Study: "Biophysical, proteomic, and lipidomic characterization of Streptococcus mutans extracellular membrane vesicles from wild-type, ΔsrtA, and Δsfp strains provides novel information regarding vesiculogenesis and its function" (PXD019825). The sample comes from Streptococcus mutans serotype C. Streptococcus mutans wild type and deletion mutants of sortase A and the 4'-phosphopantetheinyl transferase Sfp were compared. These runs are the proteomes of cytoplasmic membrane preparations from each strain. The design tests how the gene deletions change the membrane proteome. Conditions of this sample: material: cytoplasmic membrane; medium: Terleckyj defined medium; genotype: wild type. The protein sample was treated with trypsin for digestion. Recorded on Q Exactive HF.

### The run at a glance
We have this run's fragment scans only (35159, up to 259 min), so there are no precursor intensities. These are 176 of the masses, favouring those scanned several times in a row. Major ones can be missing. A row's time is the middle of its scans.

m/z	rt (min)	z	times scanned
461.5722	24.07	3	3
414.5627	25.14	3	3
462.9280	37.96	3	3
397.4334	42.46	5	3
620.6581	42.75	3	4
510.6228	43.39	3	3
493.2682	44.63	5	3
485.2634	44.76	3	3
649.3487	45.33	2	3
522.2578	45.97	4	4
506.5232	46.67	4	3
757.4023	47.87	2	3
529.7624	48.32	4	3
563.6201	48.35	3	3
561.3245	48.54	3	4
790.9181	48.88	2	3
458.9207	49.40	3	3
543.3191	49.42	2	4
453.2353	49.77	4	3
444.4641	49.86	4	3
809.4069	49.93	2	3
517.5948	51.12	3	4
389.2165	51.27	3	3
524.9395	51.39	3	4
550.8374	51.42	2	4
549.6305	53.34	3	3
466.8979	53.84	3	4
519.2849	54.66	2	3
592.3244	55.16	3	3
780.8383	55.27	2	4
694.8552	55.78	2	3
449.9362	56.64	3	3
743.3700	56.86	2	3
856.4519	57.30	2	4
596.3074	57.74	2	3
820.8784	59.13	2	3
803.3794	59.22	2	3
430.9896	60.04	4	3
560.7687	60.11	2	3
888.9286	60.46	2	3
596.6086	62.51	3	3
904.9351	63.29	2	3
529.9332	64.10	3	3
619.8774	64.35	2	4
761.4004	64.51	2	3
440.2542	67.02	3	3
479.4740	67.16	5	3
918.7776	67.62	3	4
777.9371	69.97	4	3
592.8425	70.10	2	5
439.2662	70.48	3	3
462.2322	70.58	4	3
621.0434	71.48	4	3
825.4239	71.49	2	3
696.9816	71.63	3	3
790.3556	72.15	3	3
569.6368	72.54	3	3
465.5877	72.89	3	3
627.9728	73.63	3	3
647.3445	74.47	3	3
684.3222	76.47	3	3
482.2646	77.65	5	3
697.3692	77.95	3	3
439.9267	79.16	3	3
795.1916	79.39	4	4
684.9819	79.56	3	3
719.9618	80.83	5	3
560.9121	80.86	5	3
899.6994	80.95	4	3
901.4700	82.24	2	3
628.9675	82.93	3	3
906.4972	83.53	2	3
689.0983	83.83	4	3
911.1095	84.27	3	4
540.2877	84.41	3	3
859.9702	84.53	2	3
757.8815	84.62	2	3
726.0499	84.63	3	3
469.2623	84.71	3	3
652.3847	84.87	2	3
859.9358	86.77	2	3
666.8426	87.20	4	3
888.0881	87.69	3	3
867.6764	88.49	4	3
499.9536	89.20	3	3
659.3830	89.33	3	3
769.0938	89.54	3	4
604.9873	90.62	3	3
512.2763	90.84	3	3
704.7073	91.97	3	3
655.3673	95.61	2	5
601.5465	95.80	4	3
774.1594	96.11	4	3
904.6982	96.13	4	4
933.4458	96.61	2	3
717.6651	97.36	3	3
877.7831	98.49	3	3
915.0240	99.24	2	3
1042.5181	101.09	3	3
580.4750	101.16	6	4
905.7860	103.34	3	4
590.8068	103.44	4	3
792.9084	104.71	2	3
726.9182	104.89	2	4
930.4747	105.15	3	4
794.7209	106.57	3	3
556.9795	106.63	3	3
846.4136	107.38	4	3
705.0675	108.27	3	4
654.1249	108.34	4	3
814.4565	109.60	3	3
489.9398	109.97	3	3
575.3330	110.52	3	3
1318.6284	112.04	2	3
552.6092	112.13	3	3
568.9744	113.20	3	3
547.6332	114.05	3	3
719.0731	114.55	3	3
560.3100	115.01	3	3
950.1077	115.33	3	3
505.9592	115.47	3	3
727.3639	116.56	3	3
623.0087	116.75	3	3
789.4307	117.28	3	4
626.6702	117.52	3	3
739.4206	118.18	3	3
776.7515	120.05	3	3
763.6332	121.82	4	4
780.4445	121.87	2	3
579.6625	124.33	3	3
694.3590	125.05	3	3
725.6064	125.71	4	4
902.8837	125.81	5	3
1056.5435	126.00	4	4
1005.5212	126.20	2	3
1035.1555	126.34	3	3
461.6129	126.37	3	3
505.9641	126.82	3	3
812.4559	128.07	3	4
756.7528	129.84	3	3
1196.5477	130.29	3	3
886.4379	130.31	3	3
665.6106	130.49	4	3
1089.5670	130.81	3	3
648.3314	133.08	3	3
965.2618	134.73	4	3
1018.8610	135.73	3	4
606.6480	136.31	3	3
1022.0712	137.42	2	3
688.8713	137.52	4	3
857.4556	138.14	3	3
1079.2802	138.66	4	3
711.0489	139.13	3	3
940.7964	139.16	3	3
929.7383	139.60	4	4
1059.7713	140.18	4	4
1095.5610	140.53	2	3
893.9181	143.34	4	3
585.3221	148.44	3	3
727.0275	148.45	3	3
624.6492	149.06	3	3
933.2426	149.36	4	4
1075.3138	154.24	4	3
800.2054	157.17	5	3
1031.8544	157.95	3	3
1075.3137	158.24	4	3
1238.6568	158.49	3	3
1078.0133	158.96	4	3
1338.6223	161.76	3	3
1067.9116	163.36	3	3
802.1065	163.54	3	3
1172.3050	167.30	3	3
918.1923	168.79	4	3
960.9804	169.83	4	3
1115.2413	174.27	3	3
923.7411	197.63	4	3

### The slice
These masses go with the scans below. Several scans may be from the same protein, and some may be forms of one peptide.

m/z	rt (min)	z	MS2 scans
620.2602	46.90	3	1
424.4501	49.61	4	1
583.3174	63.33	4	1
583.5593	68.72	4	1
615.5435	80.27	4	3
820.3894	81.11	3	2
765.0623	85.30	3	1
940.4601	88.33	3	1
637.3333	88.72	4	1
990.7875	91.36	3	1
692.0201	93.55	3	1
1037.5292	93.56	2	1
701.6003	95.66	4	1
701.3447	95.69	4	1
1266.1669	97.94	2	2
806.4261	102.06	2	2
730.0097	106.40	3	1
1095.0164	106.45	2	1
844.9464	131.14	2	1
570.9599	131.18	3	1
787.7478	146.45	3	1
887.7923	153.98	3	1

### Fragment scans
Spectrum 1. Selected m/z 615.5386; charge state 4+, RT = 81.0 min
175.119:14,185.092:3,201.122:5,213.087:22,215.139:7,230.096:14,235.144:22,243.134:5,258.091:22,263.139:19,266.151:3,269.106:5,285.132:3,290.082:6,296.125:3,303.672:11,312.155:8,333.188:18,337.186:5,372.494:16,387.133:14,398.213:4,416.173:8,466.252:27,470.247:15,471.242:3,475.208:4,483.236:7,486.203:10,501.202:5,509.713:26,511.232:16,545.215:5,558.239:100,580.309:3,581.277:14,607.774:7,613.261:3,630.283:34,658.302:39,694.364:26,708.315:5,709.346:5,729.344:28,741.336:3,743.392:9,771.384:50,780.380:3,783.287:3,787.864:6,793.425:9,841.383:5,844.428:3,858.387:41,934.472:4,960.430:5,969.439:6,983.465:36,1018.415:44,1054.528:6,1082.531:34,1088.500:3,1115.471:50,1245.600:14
What each peak is: y1 = 175.12, int(PD-CO) = 185.09, int(PD) = 213.09, a2 = 215.14, int(PC(+57.02)-CO) = 230.10, int(VY-CO) = 235.14, b2 = 243.13, int(PC(+57.02)) = 258.09, int(VY) = 263.14, int(MH) = 269.11, int(HF) = 285.13, int(C(+57.02)E) = 290.08, int(PDV) = 312.16, y3 = 333.19, y9 3+ = 372.49, int(PC(+57.02)E) = 387.13, int(MHF) = 416.17, y4 = 470.25, a4 = 483.24, int(VPC(+57.02)E) = 486.20, y8-NH3 2+ = 501.20, y8 2+ = 509.71, b4 = 511.23, int(EMHF) = 545.22, y9 2+ = 558.24, y10 2+ = 607.77, y5 = 630.28, b5 = 658.30, y6 = 729.34, a6 = 743.39, b6 = 771.38, int(PC(+57.02)EVC(+57.02)H) = 783.29, y7 = 858.39, b8 = 983.47, y8 = 1018.42, b9 = 1082.53, y9 = 1115.47, b10 = 1245.60
Candidate: IEMHFLPDVYVPC(+57.02)EVC(+57.02)HGTR
P(correct): 99%

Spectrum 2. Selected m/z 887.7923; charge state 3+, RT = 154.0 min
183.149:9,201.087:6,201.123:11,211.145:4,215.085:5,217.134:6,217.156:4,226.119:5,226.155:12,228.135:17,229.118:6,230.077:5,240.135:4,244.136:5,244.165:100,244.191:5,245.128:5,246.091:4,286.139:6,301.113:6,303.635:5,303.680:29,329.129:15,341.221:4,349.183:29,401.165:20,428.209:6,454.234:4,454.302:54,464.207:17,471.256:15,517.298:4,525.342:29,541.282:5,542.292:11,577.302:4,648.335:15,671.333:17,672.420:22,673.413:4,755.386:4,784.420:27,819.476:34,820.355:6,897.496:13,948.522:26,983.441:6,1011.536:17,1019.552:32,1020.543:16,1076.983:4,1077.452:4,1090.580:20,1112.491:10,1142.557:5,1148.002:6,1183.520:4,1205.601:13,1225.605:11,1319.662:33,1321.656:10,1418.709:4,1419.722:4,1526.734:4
What each peak is: int(PI-CO) = 183.15, int(AE) = 201.09, int(TV) = 201.12, int(PI) = 211.15, b2-H2O = 226.12, y2-H2O = 226.16, int(NI) = 228.14, int(ND) = 230.08, y2 = 244.17, int(NM) = 246.09, int(NDA) = 301.11, int(ILN) = 341.22, b4-NH3 = 454.23, y4 = 454.30, b4 = 471.26, y5 = 525.34, b5 = 542.29, b6 = 671.33, b7 = 784.42, y7 = 819.48, b8 = 897.50, y8 = 948.52, b9 = 1011.54, y9 = 1019.55, y10 = 1090.58, y11 = 1205.60, b11-H2O = 1225.61, y12 = 1319.66, y13 = 1418.71, y13 isotope = 1419.72
Candidate: DKNIAEILNMTVNDAAEFFAPIPK
P(correct): 99%

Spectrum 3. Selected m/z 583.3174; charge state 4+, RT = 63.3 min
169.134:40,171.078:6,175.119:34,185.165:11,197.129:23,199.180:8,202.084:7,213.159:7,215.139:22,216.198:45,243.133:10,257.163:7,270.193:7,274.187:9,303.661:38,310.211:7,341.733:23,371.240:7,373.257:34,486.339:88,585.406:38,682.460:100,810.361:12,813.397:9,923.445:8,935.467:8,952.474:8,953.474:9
What each peak is: int(PV-CO) = 169.13, y1 = 175.12, int(VL-CO) = 185.17, int(PV) = 197.13, int(SN) = 202.08, int(VL) = 213.16, int(EI-CO) = 215.14, int(EI) = 243.13, y2-NH3 = 257.16, y2 = 274.19, int(PVL) = 310.21, y6 2+ = 341.73, y3 = 373.26, y4 = 486.34, y5 = 585.41, y6 = 682.46
Candidate: KKEIAFSNSYYTSEPVLVVR
P(correct): 90%

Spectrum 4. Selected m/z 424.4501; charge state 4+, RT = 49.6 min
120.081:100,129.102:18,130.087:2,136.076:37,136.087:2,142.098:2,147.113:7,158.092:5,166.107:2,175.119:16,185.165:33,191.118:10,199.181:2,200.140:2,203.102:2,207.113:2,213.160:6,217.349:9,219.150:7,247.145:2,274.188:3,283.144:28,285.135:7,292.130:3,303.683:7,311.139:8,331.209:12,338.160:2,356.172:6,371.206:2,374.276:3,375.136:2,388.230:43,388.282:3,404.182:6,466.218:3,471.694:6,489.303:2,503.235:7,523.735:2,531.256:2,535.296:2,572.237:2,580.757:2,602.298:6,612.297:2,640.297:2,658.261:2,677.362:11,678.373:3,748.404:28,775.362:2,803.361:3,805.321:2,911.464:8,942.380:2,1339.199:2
What each peak is: imm. F = 120.08, imm. Y = 136.08, y1-NH3 = 158.09, y3 2+ = 166.11, y1 = 175.12, a2 = 191.12, y2 = 274.19, int(FH) = 285.14, int(YQ) = 292.13, b7 3+ = 311.14, y3 = 331.21, b3-H2O = 338.16, b3 = 356.17, y4-NH3 = 371.21, y4 = 388.23, b7 2+ = 466.22, b4 = 503.24, y5 = 535.30, b9-NH3 2+ = 572.24, b9 2+ = 580.76, b5 = 640.30, a6 = 775.36, b6 = 803.36
Candidate: AFHFHYQNDFGGVR
P(correct): 99%

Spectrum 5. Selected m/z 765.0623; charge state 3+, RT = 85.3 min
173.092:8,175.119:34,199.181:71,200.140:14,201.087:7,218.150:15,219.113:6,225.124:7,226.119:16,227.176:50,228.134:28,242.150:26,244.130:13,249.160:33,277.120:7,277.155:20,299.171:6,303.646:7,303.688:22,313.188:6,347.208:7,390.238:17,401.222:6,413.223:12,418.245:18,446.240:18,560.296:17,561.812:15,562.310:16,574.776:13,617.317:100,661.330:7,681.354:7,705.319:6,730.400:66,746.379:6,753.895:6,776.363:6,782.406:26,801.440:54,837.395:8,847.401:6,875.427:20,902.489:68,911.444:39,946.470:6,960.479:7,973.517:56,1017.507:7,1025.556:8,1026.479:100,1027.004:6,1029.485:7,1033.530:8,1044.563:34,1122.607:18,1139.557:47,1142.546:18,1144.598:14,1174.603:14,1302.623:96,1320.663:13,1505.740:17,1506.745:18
What each peak is: int(AT) = 173.09, y1 = 175.12, a3 = 200.14, int(EA) = 201.09, int(FA) = 219.11, b3 = 228.13, int(ALG) = 242.15, int(DK) = 244.13, int(FE) = 277.12, y7 2+ = 401.22, y3 = 413.22, a5 = 418.25, b5 = 446.24, y4 = 560.30, y5 = 617.32, y6 = 730.40, b16 2+ = 782.41, y7 = 801.44, y8 = 902.49, b10 = 973.52, y19 2+ = 1033.53, y10 = 1044.56, b13 = 1320.66, y14 = 1505.74, y14 isotope = 1506.75
Candidate: GGIFAVDKGQFEAATALGFTHR
P(correct): 99%

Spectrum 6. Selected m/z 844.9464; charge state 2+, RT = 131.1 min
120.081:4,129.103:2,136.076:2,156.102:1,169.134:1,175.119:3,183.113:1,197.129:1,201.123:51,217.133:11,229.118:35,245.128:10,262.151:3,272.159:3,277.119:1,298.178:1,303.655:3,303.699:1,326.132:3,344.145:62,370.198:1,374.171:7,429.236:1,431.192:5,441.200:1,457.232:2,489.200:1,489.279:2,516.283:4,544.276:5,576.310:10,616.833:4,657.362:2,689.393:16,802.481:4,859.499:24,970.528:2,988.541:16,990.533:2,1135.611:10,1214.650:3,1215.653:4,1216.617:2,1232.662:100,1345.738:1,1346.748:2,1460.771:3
What each peak is: imm. F = 120.08, y1 = 175.12, a2 = 201.12, int(PF-CO) = 217.13, b2 = 229.12, int(PF) = 245.13, y2 = 262.15, int(FE) = 277.12, b3-H2O = 326.13, b3 = 344.15, int(PFE) = 374.17, a4 = 429.24, int(PFEG) = 431.19, b4 = 457.23, y4 = 489.28, int(PFEGI) = 544.28, y5 = 576.31, y11 2+ = 616.83, int(PFEGII) = 657.36, y6 = 689.39, y7 = 802.48, y8 = 859.50, y9-H2O = 970.53, y9 = 988.54, y10 = 1135.61, y11-H2O = 1214.65, y11-H2O isotope = 1215.65, y11 = 1232.66, y12 = 1345.74, y12 isotope = 1346.75, y13 = 1460.77
Candidate: DIDIPFEGIISNISR
P(correct): 99%

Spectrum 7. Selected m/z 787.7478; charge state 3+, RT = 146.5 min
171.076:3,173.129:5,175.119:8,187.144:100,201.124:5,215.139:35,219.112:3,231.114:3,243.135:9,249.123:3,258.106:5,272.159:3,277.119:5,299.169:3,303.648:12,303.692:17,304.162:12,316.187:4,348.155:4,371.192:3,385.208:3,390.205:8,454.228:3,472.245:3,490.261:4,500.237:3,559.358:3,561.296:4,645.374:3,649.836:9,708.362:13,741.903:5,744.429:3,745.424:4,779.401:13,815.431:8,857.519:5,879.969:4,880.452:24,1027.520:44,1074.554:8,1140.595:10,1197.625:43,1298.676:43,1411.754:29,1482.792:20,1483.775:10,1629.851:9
What each peak is: int(SL-CO) = 173.13, y1 = 175.12, a2 = 187.14, int(SL) = 201.12, b2 = 215.14, int(FA) = 219.11, int(FT-H2O) = 231.11, int(LE) = 243.14, int(FT) = 249.12, int(LTG) = 272.16, int(EF) = 277.12, y2 = 304.16, b3 = 316.19, int(EFA) = 348.16, b4-H2O = 385.21, y6 2+ = 390.21, b5-H2O = 472.25, y4 = 561.30, y11 2+ = 649.84, y5 = 708.36, y13 2+ = 741.90, y6 = 779.40, y14 2+ = 815.43, y15 2+ = 879.97, y7 = 880.45, y8 = 1027.52, y9 = 1140.60, y10 = 1197.63, y11 = 1298.68, y12 = 1411.75, y13 = 1482.79, y14 = 1629.85
Candidate: TLTSSLEFALTGIFTAFKEER
P(correct): 99%

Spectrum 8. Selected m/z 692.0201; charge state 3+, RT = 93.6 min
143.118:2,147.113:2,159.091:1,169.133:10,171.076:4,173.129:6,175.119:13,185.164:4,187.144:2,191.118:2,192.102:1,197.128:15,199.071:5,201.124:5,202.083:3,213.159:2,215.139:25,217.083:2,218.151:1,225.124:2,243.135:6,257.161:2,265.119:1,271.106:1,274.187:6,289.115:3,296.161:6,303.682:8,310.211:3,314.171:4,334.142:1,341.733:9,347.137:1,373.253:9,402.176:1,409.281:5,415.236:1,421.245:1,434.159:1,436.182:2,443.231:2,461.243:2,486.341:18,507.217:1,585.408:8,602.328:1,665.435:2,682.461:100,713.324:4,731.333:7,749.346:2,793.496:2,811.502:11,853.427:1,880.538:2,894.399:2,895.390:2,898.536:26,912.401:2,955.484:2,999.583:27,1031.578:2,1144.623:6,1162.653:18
Compared with scan 3, this peptide measures about 256.20 Da lighter. The peaks in common include scan 3's y1, y2, y3, y4, y5, y6 and y6 2+.
What each peak is: int(PV-CO) = 169.13, y1 = 175.12, int(VL-CO) = 185.16, int(PV) = 197.13, int(SE-H2O) = 199.07, int(SN) = 202.08, int(VL) = 213.16, a2 = 215.14, int(SE) = 217.08, b2-H2O = 225.12, b2 = 243.14, y2-NH3 = 257.16, int(YT) = 265.12, int(SNS-H2O) = 271.11, y2 = 274.19, int(SNS) = 289.12, b3-H2O = 296.16, int(PVL) = 310.21, b3 = 314.17, y6 2+ = 341.73, y3 = 373.25, int(PVLV) = 409.28, int(FSNS) = 436.18, b4-H2O = 443.23, b4 = 461.24, y4 = 486.34, y5 = 585.41, y6-NH3 = 665.44, y6 = 682.46, b7-H2O = 731.33, b7 = 749.35, y7-H2O = 793.50, y7 = 811.50, b8-H2O = 894.40, b8-NH3 = 895.39, y8 = 898.54, b8 = 912.40, y9 = 999.58, y10 = 1162.65
Candidate: EIAFSNSYYTSEPVLVVR
P(correct): 99%

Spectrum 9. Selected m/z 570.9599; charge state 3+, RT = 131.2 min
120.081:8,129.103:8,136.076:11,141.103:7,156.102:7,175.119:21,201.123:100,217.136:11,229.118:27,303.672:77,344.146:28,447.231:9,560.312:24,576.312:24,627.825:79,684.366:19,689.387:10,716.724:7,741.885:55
What each peak is: imm. F = 120.08, y1 = 175.12, a2 = 201.12, b2 = 229.12, b3 = 344.15, y5 = 576.31, y11 2+ = 627.83, y12 2+ = 684.37, y6 = 689.39, y13 2+ = 741.89
Candidate: DIDIPFEGIISNISR with a sodium ion in place of a proton (+21.982 Da) (unlocalised)
P(correct): 40%

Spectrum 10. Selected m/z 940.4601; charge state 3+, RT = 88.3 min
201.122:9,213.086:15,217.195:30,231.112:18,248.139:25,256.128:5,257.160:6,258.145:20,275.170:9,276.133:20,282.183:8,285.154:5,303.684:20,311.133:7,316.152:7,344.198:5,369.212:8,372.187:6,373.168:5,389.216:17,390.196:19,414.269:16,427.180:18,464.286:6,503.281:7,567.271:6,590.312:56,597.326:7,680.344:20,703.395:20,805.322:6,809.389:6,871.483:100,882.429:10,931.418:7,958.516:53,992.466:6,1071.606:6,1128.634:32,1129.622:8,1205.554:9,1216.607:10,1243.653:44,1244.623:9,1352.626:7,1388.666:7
What each peak is: int(SI) = 201.12, int(PD) = 213.09, a2 = 248.14, int(SPA) = 256.13, y2-H2O = 257.16, y2-NH3 = 258.15, y2 = 275.17, b2 = 276.13, int(LGN) = 285.15, int(LSPA) = 369.21, b3-NH3 = 372.19, y3-NH3 = 373.17, b3 = 389.22, y3 = 390.20, int(PDVD) = 427.18, y4 = 503.28, y5 = 590.31, int(PAISID) = 597.33, y6 = 703.40, b7-NH3 = 805.32, y8 = 871.48, y9 = 958.52, y10 = 1071.61, y12 = 1243.65
Candidate: QFLGNM(+15.99)DKPDVDSIDGLSPAISIDQK
P(correct): 90%

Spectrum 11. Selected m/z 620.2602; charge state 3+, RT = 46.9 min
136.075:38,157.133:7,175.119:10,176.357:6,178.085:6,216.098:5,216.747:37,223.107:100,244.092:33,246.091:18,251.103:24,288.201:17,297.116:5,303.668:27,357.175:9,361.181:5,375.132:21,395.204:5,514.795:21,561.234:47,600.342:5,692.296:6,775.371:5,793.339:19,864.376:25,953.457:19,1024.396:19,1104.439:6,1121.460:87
What each peak is: imm. Y = 136.08, y1 = 175.12, int(NE-CO) = 216.10, a2 = 223.11, int(NE) = 244.09, int(MN) = 246.09, b2 = 251.10, int(NEL) = 357.18, int(MNE) = 375.13, y3 = 395.20, y9 2+ = 561.23, y5 = 692.30, y6 = 793.34, y7 = 864.38, y9-NH3 = 1104.44, y9 = 1121.46
Candidate: SYMNELPC(+57.02)ATC(+57.02)HGYR
P(correct): 99%

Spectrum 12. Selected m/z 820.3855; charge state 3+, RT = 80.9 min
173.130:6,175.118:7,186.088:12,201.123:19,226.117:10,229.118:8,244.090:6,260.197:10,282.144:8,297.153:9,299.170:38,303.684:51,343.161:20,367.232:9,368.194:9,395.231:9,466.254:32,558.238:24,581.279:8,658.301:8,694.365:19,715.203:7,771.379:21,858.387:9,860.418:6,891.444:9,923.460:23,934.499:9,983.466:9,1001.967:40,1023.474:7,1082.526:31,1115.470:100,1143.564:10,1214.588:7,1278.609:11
Same neutral mass as scan 1, in a different charge state and at about the same time. The peaks in common include that scan's b5, b6, b8, b9, y1, y7, y9 and y9 2+.
What each peak is: y1 = 175.12, y9 2+ = 558.24, b5 = 658.30, b6 = 771.38, y7 = 858.39, b8 = 983.47, b9 = 1082.53, y9 = 1115.47
Candidate: IEMHFLPDVYVPC(+57.02)EVC(+57.02)HGTR
P(correct): 90%

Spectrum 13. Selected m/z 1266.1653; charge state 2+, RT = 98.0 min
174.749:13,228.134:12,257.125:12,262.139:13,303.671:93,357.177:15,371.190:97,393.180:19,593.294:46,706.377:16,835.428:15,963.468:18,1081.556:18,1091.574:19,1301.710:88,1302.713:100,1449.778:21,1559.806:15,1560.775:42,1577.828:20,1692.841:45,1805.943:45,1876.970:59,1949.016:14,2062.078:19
What each peak is: int(QV) = 228.13, int(NAA) = 257.13, y2 = 262.14, int(EQV) = 357.18, b3 = 371.19, y3 = 393.18, y5 = 593.29, y6 = 706.38, y8 = 963.47, y9 = 1091.57, y11 = 1301.71, y11 isotope = 1302.71, y13-H2O = 1559.81, y13-NH3 = 1560.78, y13 = 1577.83, y14 = 1692.84, y15 = 1805.94, y16 = 1876.97, y18 = 2062.08
Candidate: IEQVNAALDQ(+0.98)FPLKEQISLMDK
P(correct): 65%
Lower-ranked matches: IEQVNAALDQFPLKEQ(+0.98)ISLMDK, 10%
Same sequence; the site is what is uncertain.

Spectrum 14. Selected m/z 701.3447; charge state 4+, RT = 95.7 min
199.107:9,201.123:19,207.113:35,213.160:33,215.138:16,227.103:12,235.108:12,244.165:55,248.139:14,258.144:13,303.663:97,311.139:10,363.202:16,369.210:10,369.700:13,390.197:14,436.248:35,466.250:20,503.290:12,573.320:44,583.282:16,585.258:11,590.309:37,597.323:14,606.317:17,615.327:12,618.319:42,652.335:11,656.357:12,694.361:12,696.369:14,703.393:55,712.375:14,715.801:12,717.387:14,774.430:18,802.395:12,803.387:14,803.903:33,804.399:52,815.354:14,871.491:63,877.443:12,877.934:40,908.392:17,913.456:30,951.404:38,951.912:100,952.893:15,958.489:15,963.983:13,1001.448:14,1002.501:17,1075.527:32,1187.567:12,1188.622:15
Against scan 10, this peptide measures about 17.01 Da lighter. The peaks in common include scan 10's y3, y4, y5, y6 and y8.
What each peak is: y2-NH3 = 258.14, int(LSPA) = 369.21, y3 = 390.20, y8 2+ = 436.25, y4 = 503.29, y5 = 590.31, int(PAISID) = 597.32, y6 = 703.39, y7 = 774.43, y8 = 871.49, y17-H2O 2+ = 877.93, y22 2+ = 1187.57
Candidate: (-17.03)-QFLGNM(+15.99)DKPDVDSIDGLSPAISIDQK
P(correct): 90%

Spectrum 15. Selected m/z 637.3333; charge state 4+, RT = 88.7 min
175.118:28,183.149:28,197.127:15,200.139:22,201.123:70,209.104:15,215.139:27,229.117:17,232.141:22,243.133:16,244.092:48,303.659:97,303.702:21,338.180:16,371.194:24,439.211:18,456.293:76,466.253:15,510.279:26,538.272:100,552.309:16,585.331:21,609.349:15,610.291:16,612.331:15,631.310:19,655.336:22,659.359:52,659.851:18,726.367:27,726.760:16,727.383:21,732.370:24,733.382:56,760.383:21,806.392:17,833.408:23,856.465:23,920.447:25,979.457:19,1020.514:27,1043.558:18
What each peak is: a2 = 215.14, b2 = 243.13, b3 = 371.19, b6 = 655.34, y11 2+ = 659.36, b7 = 726.37, y7-NH3 = 833.41, y8 = 979.46
Candidate: IEQVNAALDQFPLKEQISLM(+15.99)DK
P(correct): 90%
Looks chimeric with: SLYGLNLQVSTM(+15.99)EPALR (3+), giving y1 = 175.12, b2 = 201.12, y4 = 456.29, y5 = 585.33, y6 = 732.37, y8 = 920.45

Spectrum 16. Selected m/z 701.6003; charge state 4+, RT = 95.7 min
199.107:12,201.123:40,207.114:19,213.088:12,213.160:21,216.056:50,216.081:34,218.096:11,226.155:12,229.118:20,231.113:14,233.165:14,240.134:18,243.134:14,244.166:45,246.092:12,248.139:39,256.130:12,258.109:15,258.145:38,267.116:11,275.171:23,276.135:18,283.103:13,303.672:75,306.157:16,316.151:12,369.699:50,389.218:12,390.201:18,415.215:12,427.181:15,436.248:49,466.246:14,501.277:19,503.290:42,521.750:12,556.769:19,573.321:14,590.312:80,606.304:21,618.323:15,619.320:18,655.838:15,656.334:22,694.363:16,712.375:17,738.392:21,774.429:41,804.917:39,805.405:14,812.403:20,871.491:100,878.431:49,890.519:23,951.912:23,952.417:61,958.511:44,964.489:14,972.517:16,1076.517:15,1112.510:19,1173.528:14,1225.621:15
Compared with scan 10, the neutral mass is about 15.99 Da lighter. Recurring here: scan 10's b2, b3, y2, y3, y4, y5, y8 and y9.
What each peak is: a2 = 248.14, int(SPA) = 256.13, y2-NH3 = 258.15, y2 = 275.17, b2 = 276.14, int(DSI) = 316.15, b3 = 389.22, y3 = 390.20, int(VDSI) = 415.22, int(PDVD) = 427.18, y8 2+ = 436.25, y4 = 503.29, y5 = 590.31, y7 = 774.43, y8 = 871.49, y17-NH3 2+ = 878.43, y9 = 958.51, y12-H2O = 1225.62
Candidate: QFLGNMDKPDVDSIDGLSPAISIDQK
P(correct): 90%

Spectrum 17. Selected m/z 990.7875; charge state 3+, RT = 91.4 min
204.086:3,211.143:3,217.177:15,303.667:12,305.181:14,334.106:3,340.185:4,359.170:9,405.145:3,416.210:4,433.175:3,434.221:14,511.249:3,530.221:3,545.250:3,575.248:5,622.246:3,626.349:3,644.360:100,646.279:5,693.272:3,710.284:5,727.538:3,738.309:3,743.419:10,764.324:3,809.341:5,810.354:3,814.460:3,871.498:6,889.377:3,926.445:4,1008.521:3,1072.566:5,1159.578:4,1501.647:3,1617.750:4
What each peak is: int(PI) = 211.14, y3 = 305.18, int(GM(+15.99)E) = 334.11, int(PIE) = 340.19, int(PFN) = 359.17, int(GM(+15.99)EA) = 405.15, y4-H2O = 416.21, b4 = 433.18, y4 = 434.22, b6-CH4SO = 511.25, int(PFNW) = 545.25, b6 = 575.25, y6-H2O = 626.35, y6 = 644.36, b7 = 738.31, y7 = 743.42, b8 = 809.34, y8 = 814.46, y9 = 871.50, y11 = 1072.57, y12 = 1159.58, y16 = 1617.75
Candidate: VGM(+15.99)EAAYAPFNWTQDNSSNGAVPIEGTK
P(correct): 90%

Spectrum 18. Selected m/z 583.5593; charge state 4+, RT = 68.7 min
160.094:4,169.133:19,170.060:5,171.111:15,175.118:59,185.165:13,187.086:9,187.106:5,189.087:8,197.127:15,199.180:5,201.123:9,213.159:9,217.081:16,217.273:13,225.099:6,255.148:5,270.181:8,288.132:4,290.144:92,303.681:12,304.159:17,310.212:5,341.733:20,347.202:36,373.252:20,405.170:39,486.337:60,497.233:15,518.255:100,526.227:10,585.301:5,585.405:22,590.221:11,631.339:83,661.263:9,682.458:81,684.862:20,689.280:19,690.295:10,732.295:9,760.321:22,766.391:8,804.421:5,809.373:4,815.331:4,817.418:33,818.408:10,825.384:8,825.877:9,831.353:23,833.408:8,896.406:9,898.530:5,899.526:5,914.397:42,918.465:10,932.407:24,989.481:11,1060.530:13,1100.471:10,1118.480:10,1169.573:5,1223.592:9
Against scan 3, this peptide measures about 0.97 Da heavier. The peaks in common include that scan's y1, y3, y4, y5, y6 and y6 2+.
What each peak is: y1 = 175.12, int(PVL) = 310.21, y6 2+ = 341.73, y3 = 373.25, y4 = 486.34, y5 = 585.41, y6 = 682.46, b14 2+ = 825.38, y8 = 898.53, y8 isotope = 899.53, b9-NH3 = 989.48, b10 = 1169.57
Candidate: KKEIAFSN(+0.98)SYYTSEPVLVVR
P(correct): 75%

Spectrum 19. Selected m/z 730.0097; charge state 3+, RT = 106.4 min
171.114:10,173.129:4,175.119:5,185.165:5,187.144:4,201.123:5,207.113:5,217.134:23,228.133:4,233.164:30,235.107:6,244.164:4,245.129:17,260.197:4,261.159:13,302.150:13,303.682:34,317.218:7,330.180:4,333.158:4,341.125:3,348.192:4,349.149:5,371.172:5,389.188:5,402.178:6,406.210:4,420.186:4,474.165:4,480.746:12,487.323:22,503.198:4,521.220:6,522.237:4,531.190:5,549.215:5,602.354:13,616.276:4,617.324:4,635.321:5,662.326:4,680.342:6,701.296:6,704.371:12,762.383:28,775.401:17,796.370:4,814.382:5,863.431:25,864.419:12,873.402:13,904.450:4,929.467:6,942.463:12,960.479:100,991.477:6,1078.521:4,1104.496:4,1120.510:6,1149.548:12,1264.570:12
What each peak is: int(GL) = 171.11, int(FS-CO) = 207.11, int(PF-CO) = 217.13, int(GLG) = 228.13, a2 = 233.16, int(FS) = 235.11, y5 2+ = 244.16, int(PF) = 245.13, y2 = 260.20, b2 = 261.16, int(PFG) = 302.15, y3 = 317.22, b3-H2O = 330.18, int(FNA) = 333.16, b3 = 348.19, int(SFN) = 349.15, int(SFNA) = 420.19, int(PTC(+57.02)D) = 474.17, y9 2+ = 480.75, y5 = 487.32, int(PTC(+57.02)DG) = 531.19, int(PFGSC(+57.02)) = 549.22, y6 = 602.35, b6-H2O = 662.33, b6 = 680.34, y7 = 762.38, y8 = 863.43, y9-H2O = 942.46, y9 = 960.48, y10 = 1120.51, y12 = 1264.57
Candidate: LFSFNAPFGSC(+57.02)PTC(+57.02)DGLGIK
P(correct): 99%

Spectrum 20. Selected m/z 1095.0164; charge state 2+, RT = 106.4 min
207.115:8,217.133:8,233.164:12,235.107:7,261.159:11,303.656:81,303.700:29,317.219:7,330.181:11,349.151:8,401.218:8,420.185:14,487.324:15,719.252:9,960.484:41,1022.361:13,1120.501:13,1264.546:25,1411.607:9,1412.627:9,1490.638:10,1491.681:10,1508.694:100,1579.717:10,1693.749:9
What each peak is: a2 = 233.16, int(FS) = 235.11, b2 = 261.16, y3 = 317.22, b3-H2O = 330.18, int(SFN) = 349.15, int(SFNA) = 420.19, y5 = 487.32, y9 = 960.48, y10 = 1120.50, y12 = 1264.55, y13 = 1411.61, y14-NH3 = 1491.68, y14 = 1508.69, y15 = 1579.72, y16 = 1693.75
Candidate: LFSFNAPFGSC(+57.02)PTC(+57.02)DGLGIK via the M+1 peak
P(correct): 98%

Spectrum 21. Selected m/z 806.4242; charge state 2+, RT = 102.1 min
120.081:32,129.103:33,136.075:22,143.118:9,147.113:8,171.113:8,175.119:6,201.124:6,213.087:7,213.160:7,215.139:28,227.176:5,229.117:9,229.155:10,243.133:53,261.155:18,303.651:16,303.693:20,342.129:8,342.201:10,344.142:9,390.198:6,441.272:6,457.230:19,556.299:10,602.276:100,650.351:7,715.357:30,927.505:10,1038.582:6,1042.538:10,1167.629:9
What each peak is: y1-H2O = 129.10, y1 = 147.11, int(EV-CO) = 201.12, int(PD) = 213.09, int(LV) = 213.16, a2 = 215.14, int(EV) = 229.12, b2 = 243.13, y2 = 261.16, int(PDE) = 342.13, b3 = 342.20, int(EVD) = 344.14, y3 = 390.20, int(LDLV) = 441.27, b4 = 457.23, y5 = 602.28, y6 = 715.36, y8 = 927.51, y9 = 1042.54
Candidate: LEVDLDLVIPDENK
P(correct): 99%

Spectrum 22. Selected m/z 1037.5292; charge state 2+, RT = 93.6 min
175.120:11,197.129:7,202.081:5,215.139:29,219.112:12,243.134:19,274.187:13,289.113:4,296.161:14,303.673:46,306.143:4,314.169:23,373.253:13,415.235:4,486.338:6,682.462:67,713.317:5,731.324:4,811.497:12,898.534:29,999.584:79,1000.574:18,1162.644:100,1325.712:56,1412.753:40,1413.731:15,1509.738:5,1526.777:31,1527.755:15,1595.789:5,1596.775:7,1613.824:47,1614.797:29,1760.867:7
The same neutral mass as scan 8, at another charge and at about the same time. Shared peaks include scan 8's y2, y3, y4, y6, y7, y8, y9 and y10.
What each peak is: y1 = 175.12, int(PV) = 197.13, int(SN) = 202.08, a2 = 215.14, int(AF) = 219.11, b2 = 243.13, y2 = 274.19, int(SNS) = 289.11, b3-H2O = 296.16, int(AFS) = 306.14, b3 = 314.17, y3 = 373.25, y4 = 486.34, y6 = 682.46, b7-H2O = 731.32, y7 = 811.50, y8 = 898.53, y9 = 999.58, y10 = 1162.64, y11 = 1325.71, y12 = 1412.75, y13-NH3 = 1509.74, y13 = 1526.78, y14-H2O = 1595.79, y14-NH3 = 1596.78, y14 = 1613.82, y15 = 1760.87
Candidate: EIAFSNSYYTSEPVLVVR
P(correct): 99%

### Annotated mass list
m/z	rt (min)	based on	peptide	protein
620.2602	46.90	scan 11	SYMNELPC(+57.02)ATC(+57.02)HGYR	uvrA
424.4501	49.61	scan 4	AFHFHYQNDFGGVR	uvrA
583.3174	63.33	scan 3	KKEIAFSNSYYTSEPVLVVR	ABC transporter substrate-binding protein/permease (A0AAX1K1S9)
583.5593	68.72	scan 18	KKEIAFSN(+0.98)SYYTSEPVLVVR (uncertain)	ABC transporter substrate-binding protein/permease (A0AAX1K1S9), if the peptide is right
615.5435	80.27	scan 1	IEMHFLPDVYVPC(+57.02)EVC(+57.02)HGTR	uvrA
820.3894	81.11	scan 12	IEMHFLPDVYVPC(+57.02)EVC(+57.02)HGTR	uvrA
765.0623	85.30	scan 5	GGIFAVDKGQFEAATALGFTHR	ABC transporter substrate-binding protein/permease (A0AAX1K1S9)
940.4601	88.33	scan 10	QFLGNM(+15.99)DKPDVDSIDGLSPAISIDQK	uvrA
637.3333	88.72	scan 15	IEQVNAALDQFPLKEQISLM(+15.99)DK	ABC transporter substrate-binding protein/permease (A0AAX1K1S9)
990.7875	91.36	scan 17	VGM(+15.99)EAAYAPFNWTQDNSSNGAVPIEGTK	ABC transporter substrate-binding protein/permease (A0AAX1K1S9)
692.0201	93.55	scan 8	EIAFSNSYYTSEPVLVVR	ABC transporter substrate-binding protein/permease (A0AAX1K1S9)
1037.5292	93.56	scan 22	EIAFSNSYYTSEPVLVVR	ABC transporter substrate-binding protein/permease (A0AAX1K1S9)
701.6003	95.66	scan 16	QFLGNMDKPDVDSIDGLSPAISIDQK	uvrA
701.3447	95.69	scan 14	(-17.03)-QFLGNM(+15.99)DKPDVDSIDGLSPAISIDQK	uvrA
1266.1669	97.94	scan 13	IEQVNAALDQ(+0.98)FPLKEQISLMDK (uncertain)	ABC transporter substrate-binding protein/permease (A0AAX1K1S9), if the peptide is right
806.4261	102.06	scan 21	LEVDLDLVIPDENK	uvrA
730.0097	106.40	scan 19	LFSFNAPFGSC(+57.02)PTC(+57.02)DGLGIK	uvrA
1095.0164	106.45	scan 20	LFSFNAPFGSC(+57.02)PTC(+57.02)DGLGIK via the M+1 peak	uvrA
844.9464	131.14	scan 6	DIDIPFEGIISNISR	uvrA
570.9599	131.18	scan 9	DIDIPFEGIISNISR, carrying a sodium ion in place of a proton (+21.982 Da) at an undetermined site (only a guess)	uvrA, if the peptide is right
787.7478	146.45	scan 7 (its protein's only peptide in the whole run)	TLTSSLEFALTGIFTAFKEER	dgkA (rests on one peptide)
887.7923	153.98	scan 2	DKNIAEILNMTVNDAAEFFAPIPK	uvrA

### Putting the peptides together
- Scans 1, 2, 4, 6, 10, 11, 12, 14, 16, 19, 20 and 21: 8 peptides of UvrABC system protein A (uvrA, P72481). These scans cover residues 64-89, 265-298, 354-382, 398-412, 751-770 and 782-805 of its 943 residues. Scan 9 may belong here too.
- Scans 3, 5, 8, 15, 17 and 22: 5 peptides of ABC transporter substrate-binding protein/permease (IGS65_006610, A0AAX1K1S9). These scans cover residues 30-57, 112-131, 238-259 and 399-420 of its 517 residues. Scans 13 and 18 may belong here too.